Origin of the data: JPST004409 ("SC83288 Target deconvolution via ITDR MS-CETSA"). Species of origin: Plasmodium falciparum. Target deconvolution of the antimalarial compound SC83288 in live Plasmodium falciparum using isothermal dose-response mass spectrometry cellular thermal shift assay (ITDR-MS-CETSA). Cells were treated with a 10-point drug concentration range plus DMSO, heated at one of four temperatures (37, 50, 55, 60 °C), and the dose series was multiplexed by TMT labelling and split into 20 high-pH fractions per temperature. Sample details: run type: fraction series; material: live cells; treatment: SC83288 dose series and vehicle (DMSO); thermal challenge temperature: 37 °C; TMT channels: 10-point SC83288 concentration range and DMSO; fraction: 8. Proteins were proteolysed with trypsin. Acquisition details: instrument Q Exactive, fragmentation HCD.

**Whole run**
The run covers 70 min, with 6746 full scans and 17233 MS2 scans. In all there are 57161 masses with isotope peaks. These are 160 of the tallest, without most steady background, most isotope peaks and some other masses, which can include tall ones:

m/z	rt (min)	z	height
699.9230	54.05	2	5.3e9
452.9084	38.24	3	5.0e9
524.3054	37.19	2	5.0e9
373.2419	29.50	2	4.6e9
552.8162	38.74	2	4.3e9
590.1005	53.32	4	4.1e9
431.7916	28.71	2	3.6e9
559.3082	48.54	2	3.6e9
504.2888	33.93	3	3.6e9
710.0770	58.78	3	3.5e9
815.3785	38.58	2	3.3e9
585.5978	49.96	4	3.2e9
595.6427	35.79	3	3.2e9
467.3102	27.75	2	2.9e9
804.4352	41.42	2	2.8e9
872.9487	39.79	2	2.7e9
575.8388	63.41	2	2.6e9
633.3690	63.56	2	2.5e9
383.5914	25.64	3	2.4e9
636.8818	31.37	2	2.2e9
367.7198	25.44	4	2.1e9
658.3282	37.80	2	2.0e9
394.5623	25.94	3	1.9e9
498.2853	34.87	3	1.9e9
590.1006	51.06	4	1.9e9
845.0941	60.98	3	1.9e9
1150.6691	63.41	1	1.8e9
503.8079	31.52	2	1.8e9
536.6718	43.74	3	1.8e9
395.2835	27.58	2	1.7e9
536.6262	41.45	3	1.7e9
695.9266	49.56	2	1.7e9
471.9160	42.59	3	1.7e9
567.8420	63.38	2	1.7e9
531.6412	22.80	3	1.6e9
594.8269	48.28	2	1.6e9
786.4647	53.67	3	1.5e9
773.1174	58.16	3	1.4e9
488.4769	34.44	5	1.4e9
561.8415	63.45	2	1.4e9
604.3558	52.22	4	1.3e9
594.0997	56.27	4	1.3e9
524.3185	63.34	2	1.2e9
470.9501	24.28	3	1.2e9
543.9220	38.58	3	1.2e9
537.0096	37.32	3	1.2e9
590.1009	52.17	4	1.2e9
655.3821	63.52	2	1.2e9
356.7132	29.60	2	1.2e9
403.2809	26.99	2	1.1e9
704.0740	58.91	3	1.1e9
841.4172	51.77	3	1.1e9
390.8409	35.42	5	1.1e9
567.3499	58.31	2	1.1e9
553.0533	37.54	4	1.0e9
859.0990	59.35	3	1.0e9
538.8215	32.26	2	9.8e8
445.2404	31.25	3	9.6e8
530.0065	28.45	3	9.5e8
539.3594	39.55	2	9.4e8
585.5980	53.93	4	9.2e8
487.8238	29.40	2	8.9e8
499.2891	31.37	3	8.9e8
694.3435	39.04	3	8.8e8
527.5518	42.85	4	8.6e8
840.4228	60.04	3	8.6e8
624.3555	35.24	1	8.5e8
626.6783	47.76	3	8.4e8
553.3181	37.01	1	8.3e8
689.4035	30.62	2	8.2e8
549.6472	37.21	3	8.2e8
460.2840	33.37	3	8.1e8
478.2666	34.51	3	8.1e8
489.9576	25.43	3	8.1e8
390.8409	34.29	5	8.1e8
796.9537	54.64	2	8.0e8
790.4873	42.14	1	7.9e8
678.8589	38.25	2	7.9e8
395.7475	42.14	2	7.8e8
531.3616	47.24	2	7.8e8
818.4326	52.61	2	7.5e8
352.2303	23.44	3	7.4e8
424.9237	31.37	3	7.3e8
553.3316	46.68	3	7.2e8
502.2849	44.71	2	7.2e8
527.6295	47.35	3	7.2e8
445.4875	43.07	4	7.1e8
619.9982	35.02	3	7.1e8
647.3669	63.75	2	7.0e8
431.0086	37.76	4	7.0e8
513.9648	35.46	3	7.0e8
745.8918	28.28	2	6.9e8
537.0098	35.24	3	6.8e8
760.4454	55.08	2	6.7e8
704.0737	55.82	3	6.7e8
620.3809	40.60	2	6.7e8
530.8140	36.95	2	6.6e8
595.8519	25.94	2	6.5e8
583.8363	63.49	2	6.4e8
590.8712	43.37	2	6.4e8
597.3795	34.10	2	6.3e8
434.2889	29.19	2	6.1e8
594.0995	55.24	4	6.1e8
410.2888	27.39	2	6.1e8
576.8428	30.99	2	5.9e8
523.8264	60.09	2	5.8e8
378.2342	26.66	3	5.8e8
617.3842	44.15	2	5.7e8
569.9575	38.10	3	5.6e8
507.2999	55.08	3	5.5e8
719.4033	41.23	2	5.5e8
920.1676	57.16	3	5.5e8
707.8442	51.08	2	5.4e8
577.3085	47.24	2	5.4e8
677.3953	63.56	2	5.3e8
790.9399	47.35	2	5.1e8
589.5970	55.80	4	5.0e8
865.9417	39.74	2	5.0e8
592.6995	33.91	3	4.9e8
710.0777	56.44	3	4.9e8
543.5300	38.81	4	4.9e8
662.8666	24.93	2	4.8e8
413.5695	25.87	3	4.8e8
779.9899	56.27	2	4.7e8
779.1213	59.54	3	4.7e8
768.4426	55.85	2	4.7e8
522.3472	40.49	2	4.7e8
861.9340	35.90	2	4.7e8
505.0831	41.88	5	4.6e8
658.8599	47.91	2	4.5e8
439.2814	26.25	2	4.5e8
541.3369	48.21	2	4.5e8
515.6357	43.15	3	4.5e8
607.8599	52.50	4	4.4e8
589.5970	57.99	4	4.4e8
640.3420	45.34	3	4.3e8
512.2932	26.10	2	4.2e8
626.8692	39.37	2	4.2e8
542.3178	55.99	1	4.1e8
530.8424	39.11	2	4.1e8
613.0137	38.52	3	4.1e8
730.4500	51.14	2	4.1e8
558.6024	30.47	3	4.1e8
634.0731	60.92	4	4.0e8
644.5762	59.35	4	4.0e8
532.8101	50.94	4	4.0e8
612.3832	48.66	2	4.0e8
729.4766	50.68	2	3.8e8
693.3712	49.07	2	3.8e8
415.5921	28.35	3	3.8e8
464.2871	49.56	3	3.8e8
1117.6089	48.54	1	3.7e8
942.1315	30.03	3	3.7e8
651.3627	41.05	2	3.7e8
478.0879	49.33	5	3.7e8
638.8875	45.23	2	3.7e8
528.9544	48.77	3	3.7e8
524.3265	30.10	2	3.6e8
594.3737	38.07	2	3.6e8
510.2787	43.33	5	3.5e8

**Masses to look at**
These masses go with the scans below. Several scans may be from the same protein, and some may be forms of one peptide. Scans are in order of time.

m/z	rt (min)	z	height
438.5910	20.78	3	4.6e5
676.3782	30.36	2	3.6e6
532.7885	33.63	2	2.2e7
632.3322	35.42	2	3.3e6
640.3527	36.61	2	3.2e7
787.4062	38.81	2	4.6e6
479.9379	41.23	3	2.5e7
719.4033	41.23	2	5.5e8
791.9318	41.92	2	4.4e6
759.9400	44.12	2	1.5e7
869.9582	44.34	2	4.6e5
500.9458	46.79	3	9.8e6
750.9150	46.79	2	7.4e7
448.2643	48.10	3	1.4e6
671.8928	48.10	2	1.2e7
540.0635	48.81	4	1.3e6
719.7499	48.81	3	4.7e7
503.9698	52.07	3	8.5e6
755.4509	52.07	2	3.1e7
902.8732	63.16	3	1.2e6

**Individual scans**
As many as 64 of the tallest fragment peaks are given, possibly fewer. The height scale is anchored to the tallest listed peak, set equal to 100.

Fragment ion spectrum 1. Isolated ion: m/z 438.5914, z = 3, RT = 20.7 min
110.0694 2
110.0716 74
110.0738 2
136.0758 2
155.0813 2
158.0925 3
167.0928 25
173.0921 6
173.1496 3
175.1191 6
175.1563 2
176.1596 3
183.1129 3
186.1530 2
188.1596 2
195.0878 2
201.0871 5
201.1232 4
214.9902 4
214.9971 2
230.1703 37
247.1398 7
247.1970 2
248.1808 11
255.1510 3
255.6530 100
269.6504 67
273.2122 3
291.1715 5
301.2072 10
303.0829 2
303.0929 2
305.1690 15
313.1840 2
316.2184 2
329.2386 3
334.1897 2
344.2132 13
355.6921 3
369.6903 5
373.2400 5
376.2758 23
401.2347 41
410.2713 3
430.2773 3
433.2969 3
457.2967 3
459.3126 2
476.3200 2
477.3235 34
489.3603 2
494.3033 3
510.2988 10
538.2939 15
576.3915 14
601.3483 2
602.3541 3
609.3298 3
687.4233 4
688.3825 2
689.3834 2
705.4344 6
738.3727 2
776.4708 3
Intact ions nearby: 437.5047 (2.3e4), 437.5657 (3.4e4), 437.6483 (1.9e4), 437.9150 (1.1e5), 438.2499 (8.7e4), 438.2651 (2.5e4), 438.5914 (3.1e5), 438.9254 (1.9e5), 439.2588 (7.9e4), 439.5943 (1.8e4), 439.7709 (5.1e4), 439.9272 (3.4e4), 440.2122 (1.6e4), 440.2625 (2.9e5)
Best hit: [TMT6plex]-NGHAEVTK[TMT6plex]
Reliability: 99%
Protein: Haloacid dehalogenase-like hydrolase, putative (PF3D7_1226300, Q8I5F4)
Matched peaks:
- Imm-H, 110.0716
- internal GH-CO, 167.0928
- internal AE-CO, 173.0921
- internal VT-H2O, 183.1129
- internal GH, 195.0878
- internal AE, 201.0871
- internal VT, 201.1232
- tag ion, 230.1703
- b3(2+), 269.6504
- b4(2+), 305.1690
- a1, 316.2184
- b1, 344.2132
- b5(2+), 369.6903
- a2, 373.2400
- y1, 376.2758
- b2, 401.2347
- y2-H2O, 459.3126
- y2, 477.3235
- a3, 510.2988
- b3, 538.2939
- y3, 576.3915
- b4, 609.3298
- y4-H2O, 687.4233
- y4, 705.4344
- b5, 738.3727
- y5, 776.4708

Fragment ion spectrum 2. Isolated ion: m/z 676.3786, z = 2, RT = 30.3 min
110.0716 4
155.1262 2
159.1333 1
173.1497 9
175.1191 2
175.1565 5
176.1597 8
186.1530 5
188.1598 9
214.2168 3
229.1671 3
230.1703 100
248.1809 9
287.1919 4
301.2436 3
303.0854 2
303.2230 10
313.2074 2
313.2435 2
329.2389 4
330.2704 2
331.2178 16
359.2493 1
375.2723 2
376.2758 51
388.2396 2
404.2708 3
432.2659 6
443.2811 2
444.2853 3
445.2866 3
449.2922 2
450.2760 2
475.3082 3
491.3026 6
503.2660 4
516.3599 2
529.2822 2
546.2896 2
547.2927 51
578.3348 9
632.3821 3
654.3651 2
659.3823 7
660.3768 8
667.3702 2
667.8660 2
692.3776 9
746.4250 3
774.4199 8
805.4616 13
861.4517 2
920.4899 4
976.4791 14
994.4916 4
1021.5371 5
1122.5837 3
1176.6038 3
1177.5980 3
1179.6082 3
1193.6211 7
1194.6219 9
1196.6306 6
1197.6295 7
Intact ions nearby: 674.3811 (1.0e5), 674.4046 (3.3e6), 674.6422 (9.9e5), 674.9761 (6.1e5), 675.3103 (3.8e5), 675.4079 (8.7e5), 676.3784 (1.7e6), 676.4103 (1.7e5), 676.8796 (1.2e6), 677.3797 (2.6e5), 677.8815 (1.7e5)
Best hit: [TMT6plex]-TTDLNSDK[TMT6plex]
Reliability: 99%
Protein: Tryptophan/threonine-rich antigen (Q95UT5)
Matched peaks:
- tag ion, 230.1703
- a1, 303.2230
- b1, 331.2178
- y1-NH3, 359.2493
- y1, 376.2758
- a2, 404.2708
- b2, 432.2659
- y2, 491.3026
- b3-H2O, 529.2822
- b3, 547.2927
- y3, 578.3348
- a4, 632.3821
- b4, 660.3768
- parent-H2O(2+), 667.3702
- parent-NH3(2+), 667.8660
- y4, 692.3776
- a5, 746.4250
- b5, 774.4199
- y5, 805.4616
- b6, 861.4517
- y6, 920.4899
- b7, 976.4791
- y7, 1021.5371

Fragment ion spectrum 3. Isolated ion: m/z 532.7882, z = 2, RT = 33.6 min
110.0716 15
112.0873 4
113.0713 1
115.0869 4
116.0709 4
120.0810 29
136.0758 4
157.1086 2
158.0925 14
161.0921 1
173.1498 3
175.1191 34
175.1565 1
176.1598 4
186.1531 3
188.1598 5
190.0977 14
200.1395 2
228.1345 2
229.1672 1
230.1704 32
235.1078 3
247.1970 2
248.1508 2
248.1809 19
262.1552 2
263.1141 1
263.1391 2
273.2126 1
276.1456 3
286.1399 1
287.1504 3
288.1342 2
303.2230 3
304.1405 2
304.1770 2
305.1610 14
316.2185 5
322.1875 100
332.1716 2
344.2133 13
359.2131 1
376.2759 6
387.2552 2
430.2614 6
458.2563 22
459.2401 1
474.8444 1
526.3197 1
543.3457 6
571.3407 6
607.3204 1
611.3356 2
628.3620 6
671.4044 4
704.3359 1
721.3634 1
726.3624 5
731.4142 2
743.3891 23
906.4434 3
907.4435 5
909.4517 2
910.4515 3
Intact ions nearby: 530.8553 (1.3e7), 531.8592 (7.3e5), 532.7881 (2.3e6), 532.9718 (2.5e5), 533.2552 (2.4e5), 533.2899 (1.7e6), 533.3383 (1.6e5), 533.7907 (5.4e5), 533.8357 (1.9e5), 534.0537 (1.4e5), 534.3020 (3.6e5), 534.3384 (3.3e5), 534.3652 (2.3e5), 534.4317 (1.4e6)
Best hit: [TMT6plex]-NNLGDFR
Reliability: 99%
Protein: Uncharacterized protein pkci1 (pkci1, Q8WSM9)
Matched peaks:
- Imm-R-NH3, 112.0873
- Imm-F, 120.0810
- y1-H2O, 157.1086
- y1-NH3, 158.0925
- y1, 175.1191
- internal NL-CO, 200.1395
- internal NL, 228.1345
- tag ion, 230.1704
- internal LGD, 286.1399
- y2-H2O, 304.1770
- y2-NH3, 305.1610
- a1, 316.2185
- y2, 322.1875
- b1, 344.2133
- a2, 430.2614
- b2, 458.2563
- a3, 543.3457
- b3, 571.3407
- y5, 607.3204
- b4-NH3, 611.3356
- b4, 628.3620
- y6-NH3, 704.3359
- y6, 721.3634
- b5-NH3, 726.3624
- b5, 743.3891

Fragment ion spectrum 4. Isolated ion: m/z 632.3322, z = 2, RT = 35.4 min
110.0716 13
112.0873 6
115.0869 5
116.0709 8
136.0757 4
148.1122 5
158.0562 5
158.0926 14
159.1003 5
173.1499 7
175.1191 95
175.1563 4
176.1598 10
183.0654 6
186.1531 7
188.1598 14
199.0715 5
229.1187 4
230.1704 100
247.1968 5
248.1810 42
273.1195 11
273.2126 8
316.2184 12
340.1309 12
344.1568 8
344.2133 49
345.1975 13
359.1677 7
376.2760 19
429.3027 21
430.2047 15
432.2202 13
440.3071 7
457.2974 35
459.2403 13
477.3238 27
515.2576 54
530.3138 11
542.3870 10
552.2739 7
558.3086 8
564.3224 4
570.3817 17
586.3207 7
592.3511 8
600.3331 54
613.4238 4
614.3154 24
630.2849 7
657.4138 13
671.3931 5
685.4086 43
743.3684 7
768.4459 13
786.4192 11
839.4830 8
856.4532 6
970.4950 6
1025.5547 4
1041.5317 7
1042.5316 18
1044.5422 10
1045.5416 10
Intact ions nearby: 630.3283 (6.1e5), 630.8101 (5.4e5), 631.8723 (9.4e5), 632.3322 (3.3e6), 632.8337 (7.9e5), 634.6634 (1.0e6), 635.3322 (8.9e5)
Best hit: [TMT6plex]-NIIDM[Oxidation]AADR
Reliability: 99%
Protein: Ribonucleoside-diphosphate reductase (PF3D7_1437200, Q8IL94)
Matched peaks:
- Imm-R-NH3, 112.0873
- y1-NH3, 158.0926
- y1, 175.1191
- tag ion, 230.1704
- y2-NH3, 273.1195
- a1, 316.2184
- y3-NH3, 344.1568
- b1, 344.2133
- a2, 429.3027
- y4, 432.2202
- b2, 457.2974
- y5-CH4SO, 515.2576
- a3, 542.3870
- b3, 570.3817
- parent-CH4SO(2+), 600.3331
- y6-CH4SO, 630.2849
- a4, 657.4138
- b4, 685.4086
- y7-CH4SO, 743.3684
- b5-CH4SO, 768.4459
- b6-CH4SO, 839.4830
- y8-CH4SO, 856.4532

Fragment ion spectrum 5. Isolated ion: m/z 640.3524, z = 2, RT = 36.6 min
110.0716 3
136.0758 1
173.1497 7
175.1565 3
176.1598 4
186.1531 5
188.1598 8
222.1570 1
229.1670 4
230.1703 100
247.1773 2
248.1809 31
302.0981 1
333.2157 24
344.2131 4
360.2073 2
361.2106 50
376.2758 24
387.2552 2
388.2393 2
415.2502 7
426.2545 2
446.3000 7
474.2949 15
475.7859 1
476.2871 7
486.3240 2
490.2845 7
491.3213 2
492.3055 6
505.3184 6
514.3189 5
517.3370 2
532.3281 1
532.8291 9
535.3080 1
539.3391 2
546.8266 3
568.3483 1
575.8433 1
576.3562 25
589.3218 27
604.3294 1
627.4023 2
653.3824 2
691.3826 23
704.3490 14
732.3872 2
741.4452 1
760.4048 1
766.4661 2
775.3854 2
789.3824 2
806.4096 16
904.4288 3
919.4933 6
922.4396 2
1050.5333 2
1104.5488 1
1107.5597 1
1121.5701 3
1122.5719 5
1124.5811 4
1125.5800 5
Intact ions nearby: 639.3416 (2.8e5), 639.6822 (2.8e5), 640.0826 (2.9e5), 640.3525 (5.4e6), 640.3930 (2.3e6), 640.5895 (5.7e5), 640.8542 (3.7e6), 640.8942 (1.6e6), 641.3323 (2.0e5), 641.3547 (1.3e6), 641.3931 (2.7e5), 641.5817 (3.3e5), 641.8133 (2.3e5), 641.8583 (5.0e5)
Best hit: [TMT6plex]-MIN[Deamidated]DAEK[TMT6plex]
Reliability: 99%
Protein: Endoplasmic reticulum chaperone BIP (Pfgrp, Q07615)
Matched peaks:
- tag ion, 230.1703
- internal N[Deamidated]DA, 302.0981
- a1, 333.2157
- b1, 361.2106
- y1, 376.2758
- a2, 446.3000
- b2, 474.2949
- y2, 505.3184
- y3, 576.3562
- b3, 589.3218
- y4, 691.3826
- b4, 704.3490
- b5, 775.3854
- y5-NH3, 789.3824
- y5, 806.4096
- b6, 904.4288
- y6, 919.4933

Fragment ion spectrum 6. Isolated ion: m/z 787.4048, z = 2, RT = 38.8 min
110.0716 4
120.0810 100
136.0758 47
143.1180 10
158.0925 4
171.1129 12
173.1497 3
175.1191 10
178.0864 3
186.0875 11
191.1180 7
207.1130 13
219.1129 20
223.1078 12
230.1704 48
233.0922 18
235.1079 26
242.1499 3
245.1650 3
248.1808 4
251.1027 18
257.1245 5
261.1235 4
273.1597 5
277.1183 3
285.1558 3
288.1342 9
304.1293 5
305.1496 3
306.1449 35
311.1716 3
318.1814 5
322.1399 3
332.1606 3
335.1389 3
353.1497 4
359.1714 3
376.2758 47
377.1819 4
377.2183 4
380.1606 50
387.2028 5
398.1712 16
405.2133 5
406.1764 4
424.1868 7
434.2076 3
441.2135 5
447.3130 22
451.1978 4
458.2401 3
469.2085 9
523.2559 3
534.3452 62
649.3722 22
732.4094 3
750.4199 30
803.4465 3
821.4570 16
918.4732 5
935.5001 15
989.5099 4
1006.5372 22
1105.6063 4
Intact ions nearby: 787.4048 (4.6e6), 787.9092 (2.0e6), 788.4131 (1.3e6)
Best hit: YSFAVANATDSAK[TMT6plex]
Reliability: 99%
Protein: Haloacid dehalogenase-like hydrolase, putative (PF3D7_1226300, Q8I5F4)
Matched peaks:
- Imm-F, 120.0810
- Imm-Y, 136.0758
- internal AV-CO, 143.1180
- internal AN-CO, 158.0925
- internal AV, 171.1129
- internal AN, 186.0875
- internal FA-CO, 191.1180
- internal SF-CO, 207.1130
- internal FA, 219.1129
- a2, 223.1078
- tag ion, 230.1704
- b2-H2O, 233.0922
- internal SF, 235.1079
- internal AVA, 242.1499
- b2, 251.1027
- internal ANA, 257.1245
- internal VAN, 285.1558
- internal SFA-H2O, 288.1342
- internal SFA, 306.1449
- internal FAV, 318.1814
- y1, 376.2758
- b3-H2O, 380.1606
- b3, 398.1712
- internal SFAV, 405.2133
- a4, 441.2135
- y2, 447.3130
- b4-H2O, 451.1978
- b4, 469.2085
- y3, 534.3452
- y4, 649.3722
- y5-H2O, 732.4094
- y5, 750.4199
- y6-H2O, 803.4465
- y6, 821.4570
- y7-NH3, 918.4732
- y7, 935.5001
- y8-NH3, 989.5099
- y8, 1006.5372
- y9, 1105.6063

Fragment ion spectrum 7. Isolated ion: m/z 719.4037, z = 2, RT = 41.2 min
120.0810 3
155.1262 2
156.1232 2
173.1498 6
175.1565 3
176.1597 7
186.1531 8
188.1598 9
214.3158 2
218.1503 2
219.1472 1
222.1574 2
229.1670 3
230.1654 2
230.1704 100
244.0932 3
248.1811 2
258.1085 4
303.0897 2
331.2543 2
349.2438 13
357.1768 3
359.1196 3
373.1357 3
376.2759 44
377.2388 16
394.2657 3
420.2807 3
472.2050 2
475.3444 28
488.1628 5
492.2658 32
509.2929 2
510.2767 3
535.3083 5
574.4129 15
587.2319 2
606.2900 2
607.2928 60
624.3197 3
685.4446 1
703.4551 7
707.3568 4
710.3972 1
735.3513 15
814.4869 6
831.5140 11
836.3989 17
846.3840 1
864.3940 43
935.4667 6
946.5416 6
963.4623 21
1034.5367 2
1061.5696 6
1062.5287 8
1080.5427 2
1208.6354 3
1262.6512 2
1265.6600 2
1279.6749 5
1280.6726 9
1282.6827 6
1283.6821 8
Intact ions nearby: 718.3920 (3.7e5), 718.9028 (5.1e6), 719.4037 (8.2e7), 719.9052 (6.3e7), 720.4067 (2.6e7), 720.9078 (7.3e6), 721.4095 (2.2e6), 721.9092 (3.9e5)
Best hit: [TMT6plex]-FDDQEVVK[TMT6plex]
Reliability: 99%
Protein: Endoplasmic reticulum chaperone BIP (Pfgrp, Q07615)
Matched peaks:
- Imm-F, 120.0810
- tag ion, 230.1704
- internal DQ, 244.0932
- internal QE, 258.1085
- a1, 349.2438
- internal QEV, 357.1768
- internal DDQ, 359.1196
- internal DQE, 373.1357
- y1, 376.2759
- b1, 377.2388
- internal DQEV, 472.2050
- y2, 475.3444
- internal DDQE, 488.1628
- b2, 492.2658
- y3, 574.4129
- b3, 607.2928
- y4-H2O, 685.4446
- y4, 703.4551
- a4, 707.3568
- parent-H2O(2+), 710.3972
- b4, 735.3513
- y5-NH3, 814.4869
- y5, 831.5140
- a5, 836.3989
- b5-H2O, 846.3840
- b5, 864.3940
- a6, 935.4667
- y6, 946.5416
- b6, 963.4623
- a7, 1034.5367
- y7, 1061.5696
- b7, 1062.5287

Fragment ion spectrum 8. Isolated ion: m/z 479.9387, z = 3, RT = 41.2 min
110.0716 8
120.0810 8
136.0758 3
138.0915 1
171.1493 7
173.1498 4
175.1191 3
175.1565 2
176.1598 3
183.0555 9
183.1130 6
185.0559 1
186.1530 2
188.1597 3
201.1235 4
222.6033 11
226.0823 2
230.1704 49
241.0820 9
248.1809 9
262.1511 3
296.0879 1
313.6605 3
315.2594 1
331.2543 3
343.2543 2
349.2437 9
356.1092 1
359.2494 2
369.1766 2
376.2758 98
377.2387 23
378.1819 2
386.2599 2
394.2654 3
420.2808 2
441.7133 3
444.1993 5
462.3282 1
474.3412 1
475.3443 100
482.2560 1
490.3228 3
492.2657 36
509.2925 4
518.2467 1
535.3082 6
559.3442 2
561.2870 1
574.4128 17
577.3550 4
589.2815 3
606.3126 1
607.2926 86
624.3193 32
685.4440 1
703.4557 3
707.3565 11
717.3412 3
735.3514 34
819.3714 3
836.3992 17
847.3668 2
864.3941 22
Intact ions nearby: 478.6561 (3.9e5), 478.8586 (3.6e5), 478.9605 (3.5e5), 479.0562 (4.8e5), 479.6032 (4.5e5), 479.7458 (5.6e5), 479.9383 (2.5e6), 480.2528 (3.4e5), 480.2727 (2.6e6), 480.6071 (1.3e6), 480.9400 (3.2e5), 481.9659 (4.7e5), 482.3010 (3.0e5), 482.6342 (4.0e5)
Same neutral mass as scan 7, at another charge and at about the same time. The peaks in common include that scan's b2, b3, b4, b5, y1, y2, y3 and y4.
Best hit: [TMT6plex]-FDDQEVVK[TMT6plex]
Reliability: 99%
Protein: Endoplasmic reticulum chaperone BIP (Pfgrp, Q07615)
Matched peaks:
- Imm-F, 120.0810
- tag ion, 230.1704
- a1, 349.2437
- y1-NH3, 359.2494
- y1, 376.2758
- b1, 377.2387
- y2, 475.3443
- b2, 492.2657
- y3, 574.4128
- b3-H2O, 589.2815
- b3, 607.2926
- y4-H2O, 685.4440
- y4, 703.4557
- a4, 707.3565
- b4-H2O, 717.3412
- b4, 735.3514
- a5, 836.3992
- b5-NH3, 847.3668
- b5, 864.3941

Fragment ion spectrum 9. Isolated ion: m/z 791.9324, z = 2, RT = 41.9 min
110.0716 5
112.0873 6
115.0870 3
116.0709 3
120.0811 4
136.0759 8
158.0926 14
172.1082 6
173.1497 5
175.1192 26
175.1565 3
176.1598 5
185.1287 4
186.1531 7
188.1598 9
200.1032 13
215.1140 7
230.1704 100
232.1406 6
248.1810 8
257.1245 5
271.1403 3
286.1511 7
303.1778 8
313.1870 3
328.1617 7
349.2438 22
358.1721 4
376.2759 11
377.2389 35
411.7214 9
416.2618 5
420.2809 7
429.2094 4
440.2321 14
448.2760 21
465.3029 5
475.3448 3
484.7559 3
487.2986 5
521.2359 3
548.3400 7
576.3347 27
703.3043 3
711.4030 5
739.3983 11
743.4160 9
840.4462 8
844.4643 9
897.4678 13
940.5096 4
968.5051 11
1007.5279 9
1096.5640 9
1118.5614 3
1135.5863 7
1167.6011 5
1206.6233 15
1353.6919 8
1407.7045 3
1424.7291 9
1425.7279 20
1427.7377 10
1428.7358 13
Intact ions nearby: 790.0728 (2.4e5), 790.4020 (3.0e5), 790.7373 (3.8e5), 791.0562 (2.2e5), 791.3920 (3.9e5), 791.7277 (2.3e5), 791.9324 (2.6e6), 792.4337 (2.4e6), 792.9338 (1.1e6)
Best hit: [TMT6plex]-FAQYTGAQAIAGR
Reliability: 99%
Protein: Small ribosomal subunit protein uS2 (RPS2, Q8IJD4)
Matched peaks:
- Imm-R-NH3, 112.0873
- Imm-F, 120.0811
- Imm-Y, 136.0759
- y1-NH3, 158.0926
- internal AQ-CO, 172.1082
- y1, 175.1192
- internal AI, 185.1287
- internal AQ, 200.1032
- y2-NH3, 215.1140
- tag ion, 230.1704
- y2, 232.1406
- internal GAQ, 257.1245
- internal AQA, 271.1403
- y3-NH3, 286.1511
- y3, 303.1778
- internal QAI, 313.1870
- internal GAQA, 328.1617
- a1, 349.2438
- internal TGAQ, 358.1721
- b1, 377.2389
- y4, 416.2618
- a2, 420.2809
- b2, 448.2760
- y5, 487.2986
- a3, 548.3400
- b3, 576.3347
- a4, 711.4030
- b4, 739.3983
- y8, 743.4160
- b5, 840.4462
- y9, 844.4643
- b6, 897.4678
- a7, 940.5096
- b7, 968.5051
- y10, 1007.5279
- b8, 1096.5640
- y11-NH3, 1118.5614
- y11, 1135.5863
- b9, 1167.6011
- y12, 1206.6233

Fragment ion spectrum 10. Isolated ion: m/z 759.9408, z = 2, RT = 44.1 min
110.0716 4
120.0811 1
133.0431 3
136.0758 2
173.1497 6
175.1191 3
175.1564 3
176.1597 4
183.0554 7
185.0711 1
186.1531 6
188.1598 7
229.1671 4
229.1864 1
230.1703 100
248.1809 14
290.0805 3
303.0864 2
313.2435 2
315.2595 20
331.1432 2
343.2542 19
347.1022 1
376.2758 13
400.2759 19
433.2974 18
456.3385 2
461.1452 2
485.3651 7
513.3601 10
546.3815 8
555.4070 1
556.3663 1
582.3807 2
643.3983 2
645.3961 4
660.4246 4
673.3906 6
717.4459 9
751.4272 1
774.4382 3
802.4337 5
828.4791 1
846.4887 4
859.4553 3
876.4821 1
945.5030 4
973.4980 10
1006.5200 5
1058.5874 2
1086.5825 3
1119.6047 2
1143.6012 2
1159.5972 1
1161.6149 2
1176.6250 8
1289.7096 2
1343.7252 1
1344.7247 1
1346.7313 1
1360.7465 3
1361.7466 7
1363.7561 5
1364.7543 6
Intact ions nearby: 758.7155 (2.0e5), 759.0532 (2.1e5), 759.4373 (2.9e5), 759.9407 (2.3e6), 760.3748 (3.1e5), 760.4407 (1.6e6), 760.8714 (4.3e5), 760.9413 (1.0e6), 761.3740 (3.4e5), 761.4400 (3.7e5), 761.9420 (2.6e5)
Best hit: [TMT6plex]-IGLC[Carbamidomethyl]EGNLGK[TMT6plex]
Reliability: 99%
Protein: Ubiquitin carboxyl-terminal hydrolase (PF3D7_0413900, Q8I1U8)
Matched peaks:
- Imm-C(cam), 133.0431
- tag ion, 230.1703
- internal C[Carbamidomethyl]E, 290.0805
- a1, 315.2595
- internal GLC[Carbamidomethyl], 331.1432
- b1, 343.2542
- internal C[Carbamidomethyl]EG, 347.1022
- y1, 376.2758
- b2, 400.2759
- y2, 433.2974
- internal C[Carbamidomethyl]EGN, 461.1452
- a3, 485.3651
- b3, 513.3601
- y3, 546.3815
- y4-NH3, 643.3983
- a4, 645.3961
- y4, 660.4246
- b4, 673.3906
- y5, 717.4459
- parent-NH3(2+), 751.4272
- a5, 774.4382
- b5, 802.4337
- y6-H2O, 828.4791
- y6, 846.4887
- b6, 859.4553
- a7, 945.5030
- b7, 973.4980
- y7, 1006.5200
- a8, 1058.5874
- b8, 1086.5825
- y8, 1119.6047
- b9, 1143.6012
- y9-NH3, 1159.5972
- y9, 1176.6250

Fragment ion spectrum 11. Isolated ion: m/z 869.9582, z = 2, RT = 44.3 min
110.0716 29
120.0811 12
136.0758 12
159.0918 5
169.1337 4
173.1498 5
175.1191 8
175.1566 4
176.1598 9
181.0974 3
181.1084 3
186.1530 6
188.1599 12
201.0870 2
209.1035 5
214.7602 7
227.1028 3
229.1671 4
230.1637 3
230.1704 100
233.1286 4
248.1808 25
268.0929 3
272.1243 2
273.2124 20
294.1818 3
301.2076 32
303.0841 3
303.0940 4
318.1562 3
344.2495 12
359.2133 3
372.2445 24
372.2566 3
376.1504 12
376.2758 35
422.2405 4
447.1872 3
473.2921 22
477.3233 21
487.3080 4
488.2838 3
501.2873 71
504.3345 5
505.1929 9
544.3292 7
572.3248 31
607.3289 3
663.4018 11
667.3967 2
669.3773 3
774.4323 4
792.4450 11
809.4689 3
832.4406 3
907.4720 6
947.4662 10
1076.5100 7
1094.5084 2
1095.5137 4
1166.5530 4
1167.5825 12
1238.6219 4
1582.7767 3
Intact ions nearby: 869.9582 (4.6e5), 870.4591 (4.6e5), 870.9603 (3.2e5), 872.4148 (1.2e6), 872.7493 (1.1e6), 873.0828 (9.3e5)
Best hit: [TMT6plex]-AAEAPYDEWTK[TMT6plex]
Reliability: 99%
Protein: Small ribosomal subunit protein uS2 (RPS2, Q8IJD4)
Matched peaks:
- Imm-Y, 136.0758
- Imm-W, 159.0918
- internal AE, 201.0870
- tag ion, 230.1704
- internal AEA, 272.1243
- a1, 273.2124
- b1, 301.2076
- a2, 344.2495
- b2, 372.2445
- internal PYD, 376.1504
- y1, 376.2758
- internal APYD, 447.1872
- a3, 473.2921
- y2, 477.3233
- b3, 501.2873
- internal PYDE, 505.1929
- a4, 544.3292
- b4, 572.3248
- y3, 663.4018
- b5, 669.3773
- y4-H2O, 774.4323
- y4, 792.4450
- b6, 832.4406
- y5, 907.4720
- b7, 947.4662
- b8, 1076.5100
- y7, 1167.5825
- y8, 1238.6219

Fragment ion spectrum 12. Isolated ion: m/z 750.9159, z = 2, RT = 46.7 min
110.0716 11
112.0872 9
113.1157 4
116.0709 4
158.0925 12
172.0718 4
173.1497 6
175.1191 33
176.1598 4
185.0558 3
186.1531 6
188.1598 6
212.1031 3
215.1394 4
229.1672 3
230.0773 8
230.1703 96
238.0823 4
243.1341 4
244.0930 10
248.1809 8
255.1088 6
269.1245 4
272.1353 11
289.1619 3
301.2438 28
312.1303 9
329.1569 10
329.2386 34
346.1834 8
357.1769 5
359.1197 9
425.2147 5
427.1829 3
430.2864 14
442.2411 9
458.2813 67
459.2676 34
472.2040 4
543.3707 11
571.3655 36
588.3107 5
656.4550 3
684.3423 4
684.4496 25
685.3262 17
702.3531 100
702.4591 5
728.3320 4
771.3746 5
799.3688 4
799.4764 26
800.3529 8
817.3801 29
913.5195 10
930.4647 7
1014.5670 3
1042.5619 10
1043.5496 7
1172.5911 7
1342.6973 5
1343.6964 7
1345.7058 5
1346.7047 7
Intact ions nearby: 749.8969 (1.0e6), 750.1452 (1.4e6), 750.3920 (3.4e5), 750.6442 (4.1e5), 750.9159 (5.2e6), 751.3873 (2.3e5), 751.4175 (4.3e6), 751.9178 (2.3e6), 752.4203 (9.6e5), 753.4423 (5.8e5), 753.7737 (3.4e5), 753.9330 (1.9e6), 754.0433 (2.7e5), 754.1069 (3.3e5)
Best hit: [TMT6plex]-VEILN[Deamidated]NELGNR
Reliability: 99%
Protein: Endoplasmic reticulum chaperone BIP (Pfgrp, Q07615)
Matched peaks:
- Imm-R-NH3, 112.0872
- y1-NH3, 158.0925
- internal GN, 172.0718
- y1, 175.1191
- internal EI-CO, 215.1394
- internal N[Deamidated]N, 230.0773
- tag ion, 230.1703
- internal EI, 243.1341
- internal NE, 244.0930
- y2-NH3, 272.1353
- y2, 289.1619
- a1, 301.2438
- y3-NH3, 329.1569
- b1, 329.2386
- y3, 346.1834
- internal NEL, 357.1769
- internal N[Deamidated]NE, 359.1197
- a2, 430.2864
- y4-NH3, 442.2411
- b2, 458.2813
- y4, 459.2676
- internal LN[Deamidated]NE, 472.2040
- a3, 543.3707
- b3, 571.3655
- y5, 588.3107
- a4, 656.4550
- y6-H2O, 684.3423
- b4, 684.4496
- y6-NH3, 685.3262
- y6, 702.3531
- y7-H2O, 799.3688
- b5, 799.4764
- y7-NH3, 800.3529
- y7, 817.3801
- b6, 913.5195
- y8, 930.4647
- a7, 1014.5670
- b7, 1042.5619
- y9, 1043.5496
- y10, 1172.5911

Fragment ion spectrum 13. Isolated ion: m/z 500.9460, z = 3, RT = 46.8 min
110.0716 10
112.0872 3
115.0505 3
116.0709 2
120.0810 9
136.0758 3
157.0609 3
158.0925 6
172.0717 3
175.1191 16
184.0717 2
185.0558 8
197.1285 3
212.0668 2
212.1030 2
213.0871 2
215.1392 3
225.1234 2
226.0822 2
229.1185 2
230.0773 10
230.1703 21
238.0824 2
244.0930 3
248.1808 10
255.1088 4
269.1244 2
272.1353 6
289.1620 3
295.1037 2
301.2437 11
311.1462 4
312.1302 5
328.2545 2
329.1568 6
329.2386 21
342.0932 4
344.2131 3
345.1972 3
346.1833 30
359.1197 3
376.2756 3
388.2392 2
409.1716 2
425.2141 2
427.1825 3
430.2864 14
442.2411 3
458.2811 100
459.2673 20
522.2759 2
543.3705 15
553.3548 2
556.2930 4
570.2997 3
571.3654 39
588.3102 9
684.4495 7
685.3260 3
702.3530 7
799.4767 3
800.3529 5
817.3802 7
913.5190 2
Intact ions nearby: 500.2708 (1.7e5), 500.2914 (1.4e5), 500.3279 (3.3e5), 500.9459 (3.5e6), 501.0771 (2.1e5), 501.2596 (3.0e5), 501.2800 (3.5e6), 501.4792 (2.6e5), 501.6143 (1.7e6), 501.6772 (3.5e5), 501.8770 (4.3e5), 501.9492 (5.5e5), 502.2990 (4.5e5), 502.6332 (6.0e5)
Same neutral mass as scan 12, in a different charge state and at about the same time. Recurring here: scan 12's b6, y1, y2, y3, y4, y5, y6 and y7.
Best hit: [TMT6plex]-VEILN[Deamidated]NELGNR
Reliability: 99%
Protein: Endoplasmic reticulum chaperone BIP (Pfgrp, Q07615)
Matched peaks:
- Imm-R-NH3, 112.0872
- y1-NH3, 158.0925
- internal GN, 172.0717
- y1, 175.1191
- internal NE-H2O, 226.0822
- internal LN[Deamidated], 229.1185
- internal N[Deamidated]N, 230.0773
- tag ion, 230.1703
- internal NE, 244.0930
- y2-NH3, 272.1353
- y2, 289.1620
- a1, 301.2437
- y3-NH3, 329.1568
- b1, 329.2386
- y3, 346.1833
- internal N[Deamidated]NE, 359.1197
- a2, 430.2864
- y4-NH3, 442.2411
- b2, 458.2811
- y4, 459.2673
- y9(2+), 522.2759
- a3, 543.3705
- b3-H2O, 553.3548
- y5-H2O, 570.2997
- b3, 571.3654
- y5, 588.3102
- b4, 684.4495
- y6-NH3, 685.3260
- y6, 702.3530
- b5, 799.4767
- y7-NH3, 800.3529
- y7, 817.3802
- b6, 913.5190

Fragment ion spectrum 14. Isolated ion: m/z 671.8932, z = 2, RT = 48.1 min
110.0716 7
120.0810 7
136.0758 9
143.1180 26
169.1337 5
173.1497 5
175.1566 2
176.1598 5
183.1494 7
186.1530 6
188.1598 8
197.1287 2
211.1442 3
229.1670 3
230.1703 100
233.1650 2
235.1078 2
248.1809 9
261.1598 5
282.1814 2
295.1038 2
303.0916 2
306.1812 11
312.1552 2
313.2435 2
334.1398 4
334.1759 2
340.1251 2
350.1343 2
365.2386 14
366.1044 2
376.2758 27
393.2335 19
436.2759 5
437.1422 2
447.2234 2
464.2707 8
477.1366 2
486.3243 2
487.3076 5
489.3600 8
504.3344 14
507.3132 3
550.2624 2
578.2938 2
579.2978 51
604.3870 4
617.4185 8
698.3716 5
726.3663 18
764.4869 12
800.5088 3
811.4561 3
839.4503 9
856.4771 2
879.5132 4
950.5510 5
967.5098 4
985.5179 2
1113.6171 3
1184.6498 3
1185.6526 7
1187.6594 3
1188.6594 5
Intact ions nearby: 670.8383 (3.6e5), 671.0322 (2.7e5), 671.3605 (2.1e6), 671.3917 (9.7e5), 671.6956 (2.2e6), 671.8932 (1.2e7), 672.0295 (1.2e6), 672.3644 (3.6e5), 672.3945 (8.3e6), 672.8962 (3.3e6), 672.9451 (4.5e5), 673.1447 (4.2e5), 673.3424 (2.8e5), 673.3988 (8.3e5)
Best hit: [TMT6plex]-YADFLQK[TMT6plex]
Reliability: 99%
Protein: Haloacid dehalogenase-like hydrolase, putative (PF3D7_1226300, Q8I5F4)
Matched peaks:
- Imm-F, 120.0810
- Imm-Y, 136.0758
- tag ion, 230.1703
- internal FL-CO, 233.1650
- internal FL, 261.1598
- internal ADF, 334.1398
- a1, 365.2386
- y1, 376.2758
- b1, 393.2335
- a2, 436.2759
- internal ADFL, 447.2234
- b2, 464.2707
- y2-H2O, 486.3243
- y2-NH3, 487.3076
- y2, 504.3344
- b3, 579.2978
- y3, 617.4185
- a4, 698.3716
- b4, 726.3663
- y4, 764.4869
- a5, 811.4561
- b5, 839.4503
- y5, 879.5132
- y6, 950.5510
- b6, 967.5098

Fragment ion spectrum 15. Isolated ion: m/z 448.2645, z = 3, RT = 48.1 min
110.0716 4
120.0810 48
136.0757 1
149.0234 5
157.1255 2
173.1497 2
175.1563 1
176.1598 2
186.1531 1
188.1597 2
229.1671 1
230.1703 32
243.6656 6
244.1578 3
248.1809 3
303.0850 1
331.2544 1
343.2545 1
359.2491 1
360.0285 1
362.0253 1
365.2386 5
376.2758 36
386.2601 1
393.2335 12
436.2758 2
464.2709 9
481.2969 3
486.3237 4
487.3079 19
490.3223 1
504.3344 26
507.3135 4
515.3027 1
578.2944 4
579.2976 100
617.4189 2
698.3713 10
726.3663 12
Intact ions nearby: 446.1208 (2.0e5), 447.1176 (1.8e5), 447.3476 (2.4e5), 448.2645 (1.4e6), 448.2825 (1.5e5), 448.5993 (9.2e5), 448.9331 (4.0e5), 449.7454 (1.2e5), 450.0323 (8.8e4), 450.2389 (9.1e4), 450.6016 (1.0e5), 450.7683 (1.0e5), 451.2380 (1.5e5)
The same neutral mass as scan 14, in a different charge state and at about the same time. Shared peaks include that scan's b1, b2, b3, b4, y1, y2 and y3.
Best hit: [TMT6plex]-YADFLQK[TMT6plex]
Reliability: 99%
Protein: Haloacid dehalogenase-like hydrolase, putative (PF3D7_1226300, Q8I5F4)
Matched peaks:
- Imm-F, 120.0810
- Imm-Y, 136.0757
- tag ion, 230.1703
- y2-NH3(2+), 244.1578
- y1-NH3, 359.2491
- a1, 365.2386
- y1, 376.2758
- b1, 393.2335
- a2, 436.2758
- b2, 464.2709
- y2-H2O, 486.3237
- y2-NH3, 487.3079
- y2, 504.3344
- b3, 579.2976
- y3, 617.4189
- a4, 698.3713
- b4, 726.3663

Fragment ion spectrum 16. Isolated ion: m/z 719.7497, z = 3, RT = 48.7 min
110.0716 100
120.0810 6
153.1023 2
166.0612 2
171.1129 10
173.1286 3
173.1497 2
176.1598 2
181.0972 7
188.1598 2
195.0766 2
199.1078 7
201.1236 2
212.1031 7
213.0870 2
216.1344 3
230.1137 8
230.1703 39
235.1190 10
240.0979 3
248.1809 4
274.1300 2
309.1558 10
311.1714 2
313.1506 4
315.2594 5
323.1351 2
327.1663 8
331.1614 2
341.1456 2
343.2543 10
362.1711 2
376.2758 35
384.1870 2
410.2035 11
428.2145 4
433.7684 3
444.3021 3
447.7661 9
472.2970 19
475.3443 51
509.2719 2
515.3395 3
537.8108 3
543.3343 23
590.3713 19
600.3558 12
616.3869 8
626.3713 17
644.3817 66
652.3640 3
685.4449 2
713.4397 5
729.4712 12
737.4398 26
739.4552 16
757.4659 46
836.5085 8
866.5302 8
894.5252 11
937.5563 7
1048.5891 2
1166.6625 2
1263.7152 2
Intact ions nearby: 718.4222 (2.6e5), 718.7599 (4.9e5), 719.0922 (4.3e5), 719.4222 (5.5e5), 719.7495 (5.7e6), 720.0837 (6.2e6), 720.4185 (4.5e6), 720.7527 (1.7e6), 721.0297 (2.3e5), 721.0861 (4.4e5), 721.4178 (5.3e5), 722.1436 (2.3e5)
Best hit: [TMT6plex]-LEATLHPTQTVFDVK[TMT6plex]
Reliability: 99%
Protein: Endoplasmic reticulum chaperone BIP (Pfgrp, Q07615)
Matched peaks:
- Imm-H, 110.0716
- Imm-F, 120.0810
- internal PT-CO, 171.1129
- internal TV-CO, 173.1286
- internal PT-H2O, 181.0972
- internal PT, 199.1078
- internal TV, 201.1236
- internal TQ-H2O, 212.1031
- internal TQ, 230.1137
- tag ion, 230.1703
- internal HP, 235.1190
- internal PTQ-H2O, 309.1558
- internal TQT-H2O, 313.1506
- a1, 315.2594
- internal PTQ, 327.1663
- internal TQT, 331.1614
- b1, 343.2543
- internal VFD, 362.1711
- y1, 376.2758
- internal PTQT, 428.2145
- a2, 444.3021
- b6(2+), 447.7661
- b2, 472.2970
- y2, 475.3443
- a3, 515.3395
- b8-H2O(2+), 537.8108
- b3, 543.3343
- y3, 590.3713
- a4, 616.3869
- b4-H2O, 626.3713
- b4, 644.3817
- b10-H2O(2+), 652.3640
- a5, 729.4712
- y4, 737.4398
- b5-H2O, 739.4552
- b5, 757.4659
- y5, 836.5085
- a6, 866.5302
- b6, 894.5252
- y6, 937.5563
- y7-NH3, 1048.5891
- y8, 1166.6625
- y9, 1263.7152

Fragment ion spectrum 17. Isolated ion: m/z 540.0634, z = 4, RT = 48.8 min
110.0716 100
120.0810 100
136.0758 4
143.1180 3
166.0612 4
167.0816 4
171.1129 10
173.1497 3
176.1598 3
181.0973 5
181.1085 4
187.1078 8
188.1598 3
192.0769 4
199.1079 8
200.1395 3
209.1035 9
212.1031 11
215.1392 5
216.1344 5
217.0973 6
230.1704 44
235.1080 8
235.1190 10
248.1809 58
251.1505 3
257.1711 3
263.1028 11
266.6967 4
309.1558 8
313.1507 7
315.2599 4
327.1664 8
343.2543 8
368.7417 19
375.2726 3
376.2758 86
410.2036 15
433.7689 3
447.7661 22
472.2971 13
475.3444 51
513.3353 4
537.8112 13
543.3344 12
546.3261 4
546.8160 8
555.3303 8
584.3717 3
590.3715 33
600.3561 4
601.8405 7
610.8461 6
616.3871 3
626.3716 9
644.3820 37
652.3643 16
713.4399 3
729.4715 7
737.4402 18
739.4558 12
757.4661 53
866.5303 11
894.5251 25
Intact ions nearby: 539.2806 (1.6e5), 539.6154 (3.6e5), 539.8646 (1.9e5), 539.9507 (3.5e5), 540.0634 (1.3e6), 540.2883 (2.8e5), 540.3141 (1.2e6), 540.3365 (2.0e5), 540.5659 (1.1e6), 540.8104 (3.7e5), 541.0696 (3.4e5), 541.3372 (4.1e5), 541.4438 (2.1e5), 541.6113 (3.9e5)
Same neutral mass as scan 16, in a different charge state and at about the same time. Shared peaks include scan 16's b4, b5, b6, b6(2+), y1, y2, y3 and y4.
Best hit: [TMT6plex]-LEATLHPTQTVFDVK[TMT6plex]
Reliability: 99%
Protein: Endoplasmic reticulum chaperone BIP (Pfgrp, Q07615)
Matched peaks:
- Imm-H, 110.0716
- Imm-F, 120.0810
- internal PT-CO, 171.1129
- internal PT-H2O, 181.0973
- internal PT, 199.1079
- internal TL, 215.1392
- tag ion, 230.1704
- internal FD-CO, 235.1080
- internal HP, 235.1190
- internal LH, 251.1505
- internal FD, 263.1028
- internal PTQ-H2O, 309.1558
- a1, 315.2599
- internal PTQ, 327.1664
- b1, 343.2543
- y1, 376.2758
- b6(2+), 447.7661
- b2, 472.2971
- y2, 475.3444
- b8-H2O(2+), 537.8112
- b3, 543.3344
- b8(2+), 546.8160
- y3, 590.3715
- b9-H2O(2+), 601.8405
- b9(2+), 610.8461
- a4, 616.3871
- b4-H2O, 626.3716
- b4, 644.3820
- b10-H2O(2+), 652.3643
- a5, 729.4715
- y4, 737.4402
- b5-H2O, 739.4558
- b5, 757.4661
- a6, 866.5303
- b6, 894.5251

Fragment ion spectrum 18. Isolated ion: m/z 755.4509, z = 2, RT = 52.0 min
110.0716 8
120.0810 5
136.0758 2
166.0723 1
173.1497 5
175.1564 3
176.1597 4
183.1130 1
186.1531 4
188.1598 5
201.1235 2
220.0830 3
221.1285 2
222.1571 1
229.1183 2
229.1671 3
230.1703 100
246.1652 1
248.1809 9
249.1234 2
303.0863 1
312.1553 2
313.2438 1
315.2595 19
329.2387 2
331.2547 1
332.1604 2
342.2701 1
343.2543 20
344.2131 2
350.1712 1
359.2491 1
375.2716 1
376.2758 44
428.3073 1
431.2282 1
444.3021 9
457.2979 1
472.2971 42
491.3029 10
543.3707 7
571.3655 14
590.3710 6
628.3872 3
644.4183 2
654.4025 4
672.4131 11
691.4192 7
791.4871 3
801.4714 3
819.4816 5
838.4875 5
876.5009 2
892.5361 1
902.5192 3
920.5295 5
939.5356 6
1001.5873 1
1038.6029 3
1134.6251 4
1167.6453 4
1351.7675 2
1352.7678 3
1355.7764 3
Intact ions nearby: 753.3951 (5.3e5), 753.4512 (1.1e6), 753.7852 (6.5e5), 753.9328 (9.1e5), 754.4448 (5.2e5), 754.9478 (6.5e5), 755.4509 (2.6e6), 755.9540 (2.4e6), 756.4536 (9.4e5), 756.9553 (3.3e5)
Best hit: [TMT6plex]-IEVTFTVDK[TMT6plex]
Reliability: 99%
Protein: Endoplasmic reticulum chaperone BIP (Pfgrp, Q07615)
Matched peaks:
- Imm-F, 120.0810
- internal VT-H2O, 183.1130
- internal VT, 201.1235
- internal TF-CO, 221.1285
- internal EV, 229.1183
- tag ion, 230.1703
- internal TF, 249.1234
- a1, 315.2595
- internal TFT-H2O, 332.1604
- b1, 343.2543
- internal TFT, 350.1712
- y1-NH3, 359.2491
- y1, 376.2758
- a2, 444.3021
- b2, 472.2971
- y2, 491.3029
- a3, 543.3707
- b3, 571.3655
- y3, 590.3710
- a4, 644.4183
- b4-H2O, 654.4025
- b4, 672.4131
- y4, 691.4192
- a5, 791.4871
- b5-H2O, 801.4714
- b5, 819.4816
- y5, 838.4875
- a6, 892.5361
- b6-H2O, 902.5192
- b6, 920.5295
- y6, 939.5356
- b7-H2O, 1001.5873
- y7, 1038.6029
- b8, 1134.6251
- y8, 1167.6453

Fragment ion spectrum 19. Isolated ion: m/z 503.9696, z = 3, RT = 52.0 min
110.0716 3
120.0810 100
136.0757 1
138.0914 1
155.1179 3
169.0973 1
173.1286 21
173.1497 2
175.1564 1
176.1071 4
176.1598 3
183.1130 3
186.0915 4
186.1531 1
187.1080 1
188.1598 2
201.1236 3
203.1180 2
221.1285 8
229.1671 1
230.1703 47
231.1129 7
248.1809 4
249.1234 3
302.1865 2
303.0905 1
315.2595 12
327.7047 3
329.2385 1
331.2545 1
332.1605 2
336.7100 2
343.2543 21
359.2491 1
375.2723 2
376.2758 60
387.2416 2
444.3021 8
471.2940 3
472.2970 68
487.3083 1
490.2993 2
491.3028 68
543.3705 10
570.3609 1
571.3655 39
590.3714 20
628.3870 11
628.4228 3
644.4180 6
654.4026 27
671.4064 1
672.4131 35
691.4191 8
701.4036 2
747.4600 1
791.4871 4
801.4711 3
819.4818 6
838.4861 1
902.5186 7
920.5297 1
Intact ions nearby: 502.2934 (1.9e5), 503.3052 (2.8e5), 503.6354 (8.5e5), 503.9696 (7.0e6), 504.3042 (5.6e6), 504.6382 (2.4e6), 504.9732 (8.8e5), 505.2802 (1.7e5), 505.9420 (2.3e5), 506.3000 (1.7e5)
Same neutral mass as scan 18, in a different charge state and at about the same time. Recurring here: that scan's b4, b5, b6, y1, y2, y3, y4 and y5.
Best hit: [TMT6plex]-IEVTFTVDK[TMT6plex]
Reliability: 99%
Protein: Endoplasmic reticulum chaperone BIP (Pfgrp, Q07615)
Matched peaks:
- Imm-F, 120.0810
- internal VT-CO, 173.1286
- internal VT-H2O, 183.1130
- internal VT, 201.1236
- internal TF-CO, 221.1285
- tag ion, 230.1703
- internal TF-H2O, 231.1129
- internal TF, 249.1234
- a1, 315.2595
- b1, 343.2543
- y1-NH3, 359.2491
- y1, 376.2758
- a2, 444.3021
- b2, 472.2970
- y2, 491.3028
- a3, 543.3705
- b3, 571.3655
- y3, 590.3714
- a4, 644.4180
- b4-H2O, 654.4026
- b4, 672.4131
- y4, 691.4191
- a5, 791.4871
- b5-H2O, 801.4711
- b5, 819.4818
- y5, 838.4861
- b6-H2O, 902.5186
- b6, 920.5297

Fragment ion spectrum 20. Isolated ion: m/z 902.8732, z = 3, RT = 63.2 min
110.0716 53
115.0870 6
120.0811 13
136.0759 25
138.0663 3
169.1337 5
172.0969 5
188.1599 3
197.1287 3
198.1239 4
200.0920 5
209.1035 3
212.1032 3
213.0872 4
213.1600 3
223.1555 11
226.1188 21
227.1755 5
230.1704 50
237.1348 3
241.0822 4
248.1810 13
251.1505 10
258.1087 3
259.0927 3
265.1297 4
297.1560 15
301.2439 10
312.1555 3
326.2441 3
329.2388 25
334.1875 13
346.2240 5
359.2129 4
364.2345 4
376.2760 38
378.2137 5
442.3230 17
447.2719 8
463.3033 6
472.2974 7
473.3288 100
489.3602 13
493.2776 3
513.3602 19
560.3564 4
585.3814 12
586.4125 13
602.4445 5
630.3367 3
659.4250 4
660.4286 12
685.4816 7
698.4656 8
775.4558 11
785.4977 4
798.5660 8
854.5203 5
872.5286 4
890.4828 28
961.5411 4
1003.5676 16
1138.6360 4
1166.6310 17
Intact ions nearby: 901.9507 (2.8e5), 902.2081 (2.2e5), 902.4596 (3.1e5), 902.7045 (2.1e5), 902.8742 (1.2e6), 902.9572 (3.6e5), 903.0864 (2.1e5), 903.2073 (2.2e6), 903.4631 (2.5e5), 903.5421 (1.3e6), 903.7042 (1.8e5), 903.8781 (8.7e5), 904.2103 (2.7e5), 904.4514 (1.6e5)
Best hit: [TMT6plex]-VIAFN[Deamidated]DIYPQAPVHIIVIPK[TMT6plex]
Reliability: 99%
Protein: Uncharacterized protein pkci1 (pkci1, Q8WSM9)
Matched peaks:
- Imm-H, 110.0716
- Imm-F, 120.0811
- Imm-Y, 136.0759
- internal PV-CO, 169.1337
- internal PV, 197.1287
- internal PQ-CO, 198.1239
- internal IV, 213.1600
- internal HI-CO, 223.1555
- internal PQ, 226.1188
- internal II, 227.1755
- tag ion, 230.1704
- internal VH, 237.1348
- internal HI, 251.1505
- internal PQA, 297.1560
- a1, 301.2439
- internal IIV, 326.2441
- b1, 329.2388
- internal PVH, 334.1875
- internal HII, 364.2345
- y1, 376.2760
- b2, 442.3230
- internal PVHI, 447.2719
- internal VHII, 463.3033
- y2, 473.3288
- internal PQAPV, 493.2776
- b3, 513.3602
- internal PVHII, 560.3564
- y3, 586.4125
- internal PQAPVH, 630.3367
- internal PVHIIV, 659.4250
- b4, 660.4286
- y4, 685.4816
- b5, 775.4558
- y5, 798.5660
- b6, 890.4828
- b7, 1003.5676
- a8, 1138.6360
- b8, 1166.6310

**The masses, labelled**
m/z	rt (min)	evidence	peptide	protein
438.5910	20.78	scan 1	[TMT6plex]-NGHAEVTK[TMT6plex]	Haloacid dehalogenase-like hydrolase, putative (Q8I5F4)
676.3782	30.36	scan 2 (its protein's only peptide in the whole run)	[TMT6plex]-TTDLNSDK[TMT6plex]	Tryptophan/threonine-rich antigen (Q95UT5) (rests on one peptide)
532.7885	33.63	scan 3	[TMT6plex]-NNLGDFR	pkci1
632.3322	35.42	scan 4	[TMT6plex]-NIIDM[Oxidation]AADR	Ribonucleoside-diphosphate reductase (Q8IL94)
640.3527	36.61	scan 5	[TMT6plex]-MIN[Deamidated]DAEK[TMT6plex]	Pfgrp
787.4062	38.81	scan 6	YSFAVANATDSAK[TMT6plex]	Haloacid dehalogenase-like hydrolase, putative (Q8I5F4)
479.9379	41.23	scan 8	[TMT6plex]-FDDQEVVK[TMT6plex]	Pfgrp
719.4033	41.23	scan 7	[TMT6plex]-FDDQEVVK[TMT6plex]	Pfgrp
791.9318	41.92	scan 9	[TMT6plex]-FAQYTGAQAIAGR	RPS2
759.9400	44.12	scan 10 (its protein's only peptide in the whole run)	[TMT6plex]-IGLC[Carbamidomethyl]EGNLGK[TMT6plex]	Ubiquitin carboxyl-terminal hydrolase (Q8I1U8) (rests on one peptide)
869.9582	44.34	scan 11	[TMT6plex]-AAEAPYDEWTK[TMT6plex]	RPS2
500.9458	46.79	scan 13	[TMT6plex]-VEILN[Deamidated]NELGNR	Pfgrp
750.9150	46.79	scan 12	[TMT6plex]-VEILN[Deamidated]NELGNR	Pfgrp
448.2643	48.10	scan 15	[TMT6plex]-YADFLQK[TMT6plex]	Haloacid dehalogenase-like hydrolase, putative (Q8I5F4)
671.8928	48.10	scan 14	[TMT6plex]-YADFLQK[TMT6plex]	Haloacid dehalogenase-like hydrolase, putative (Q8I5F4)
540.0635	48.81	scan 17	[TMT6plex]-LEATLHPTQTVFDVK[TMT6plex]	Pfgrp
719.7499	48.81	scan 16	[TMT6plex]-LEATLHPTQTVFDVK[TMT6plex]	Pfgrp
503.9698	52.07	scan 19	[TMT6plex]-IEVTFTVDK[TMT6plex]	Pfgrp
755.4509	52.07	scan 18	[TMT6plex]-IEVTFTVDK[TMT6plex]	Pfgrp
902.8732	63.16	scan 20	[TMT6plex]-VIAFN[Deamidated]DIYPQAPVHIIVIPK[TMT6plex]	pkci1

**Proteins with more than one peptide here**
- Scans 1, 6, 14 and 15: 3 peptides of Haloacid dehalogenase-like hydrolase, putative (PF3D7_1226300, Q8I5F4). These scans cover residues 145-151, 206-213 and 254-266 of its 295 residues.
- Scans 3 and 20: 2 peptides of Uncharacterized protein pkci1 (pkci1, Q8WSM9). These scans cover residues 41-60 and 93-99 of its 130 residues.
- Scans 5, 7, 8, 12, 13, 16, 17, 18 and 19: 5 peptides of Endoplasmic reticulum chaperone BIP (Pfgrp, Q07615). These scans cover residues 50-60, 81-95, 102-109, 493-501 and 537-543 of its 652 residues.
- Scans 9 and 11: 2 peptides of Small ribosomal subunit protein uS2 (RPS2, Q8IJD4). These scans cover residues 89-101 and 232-242 of its 263 residues.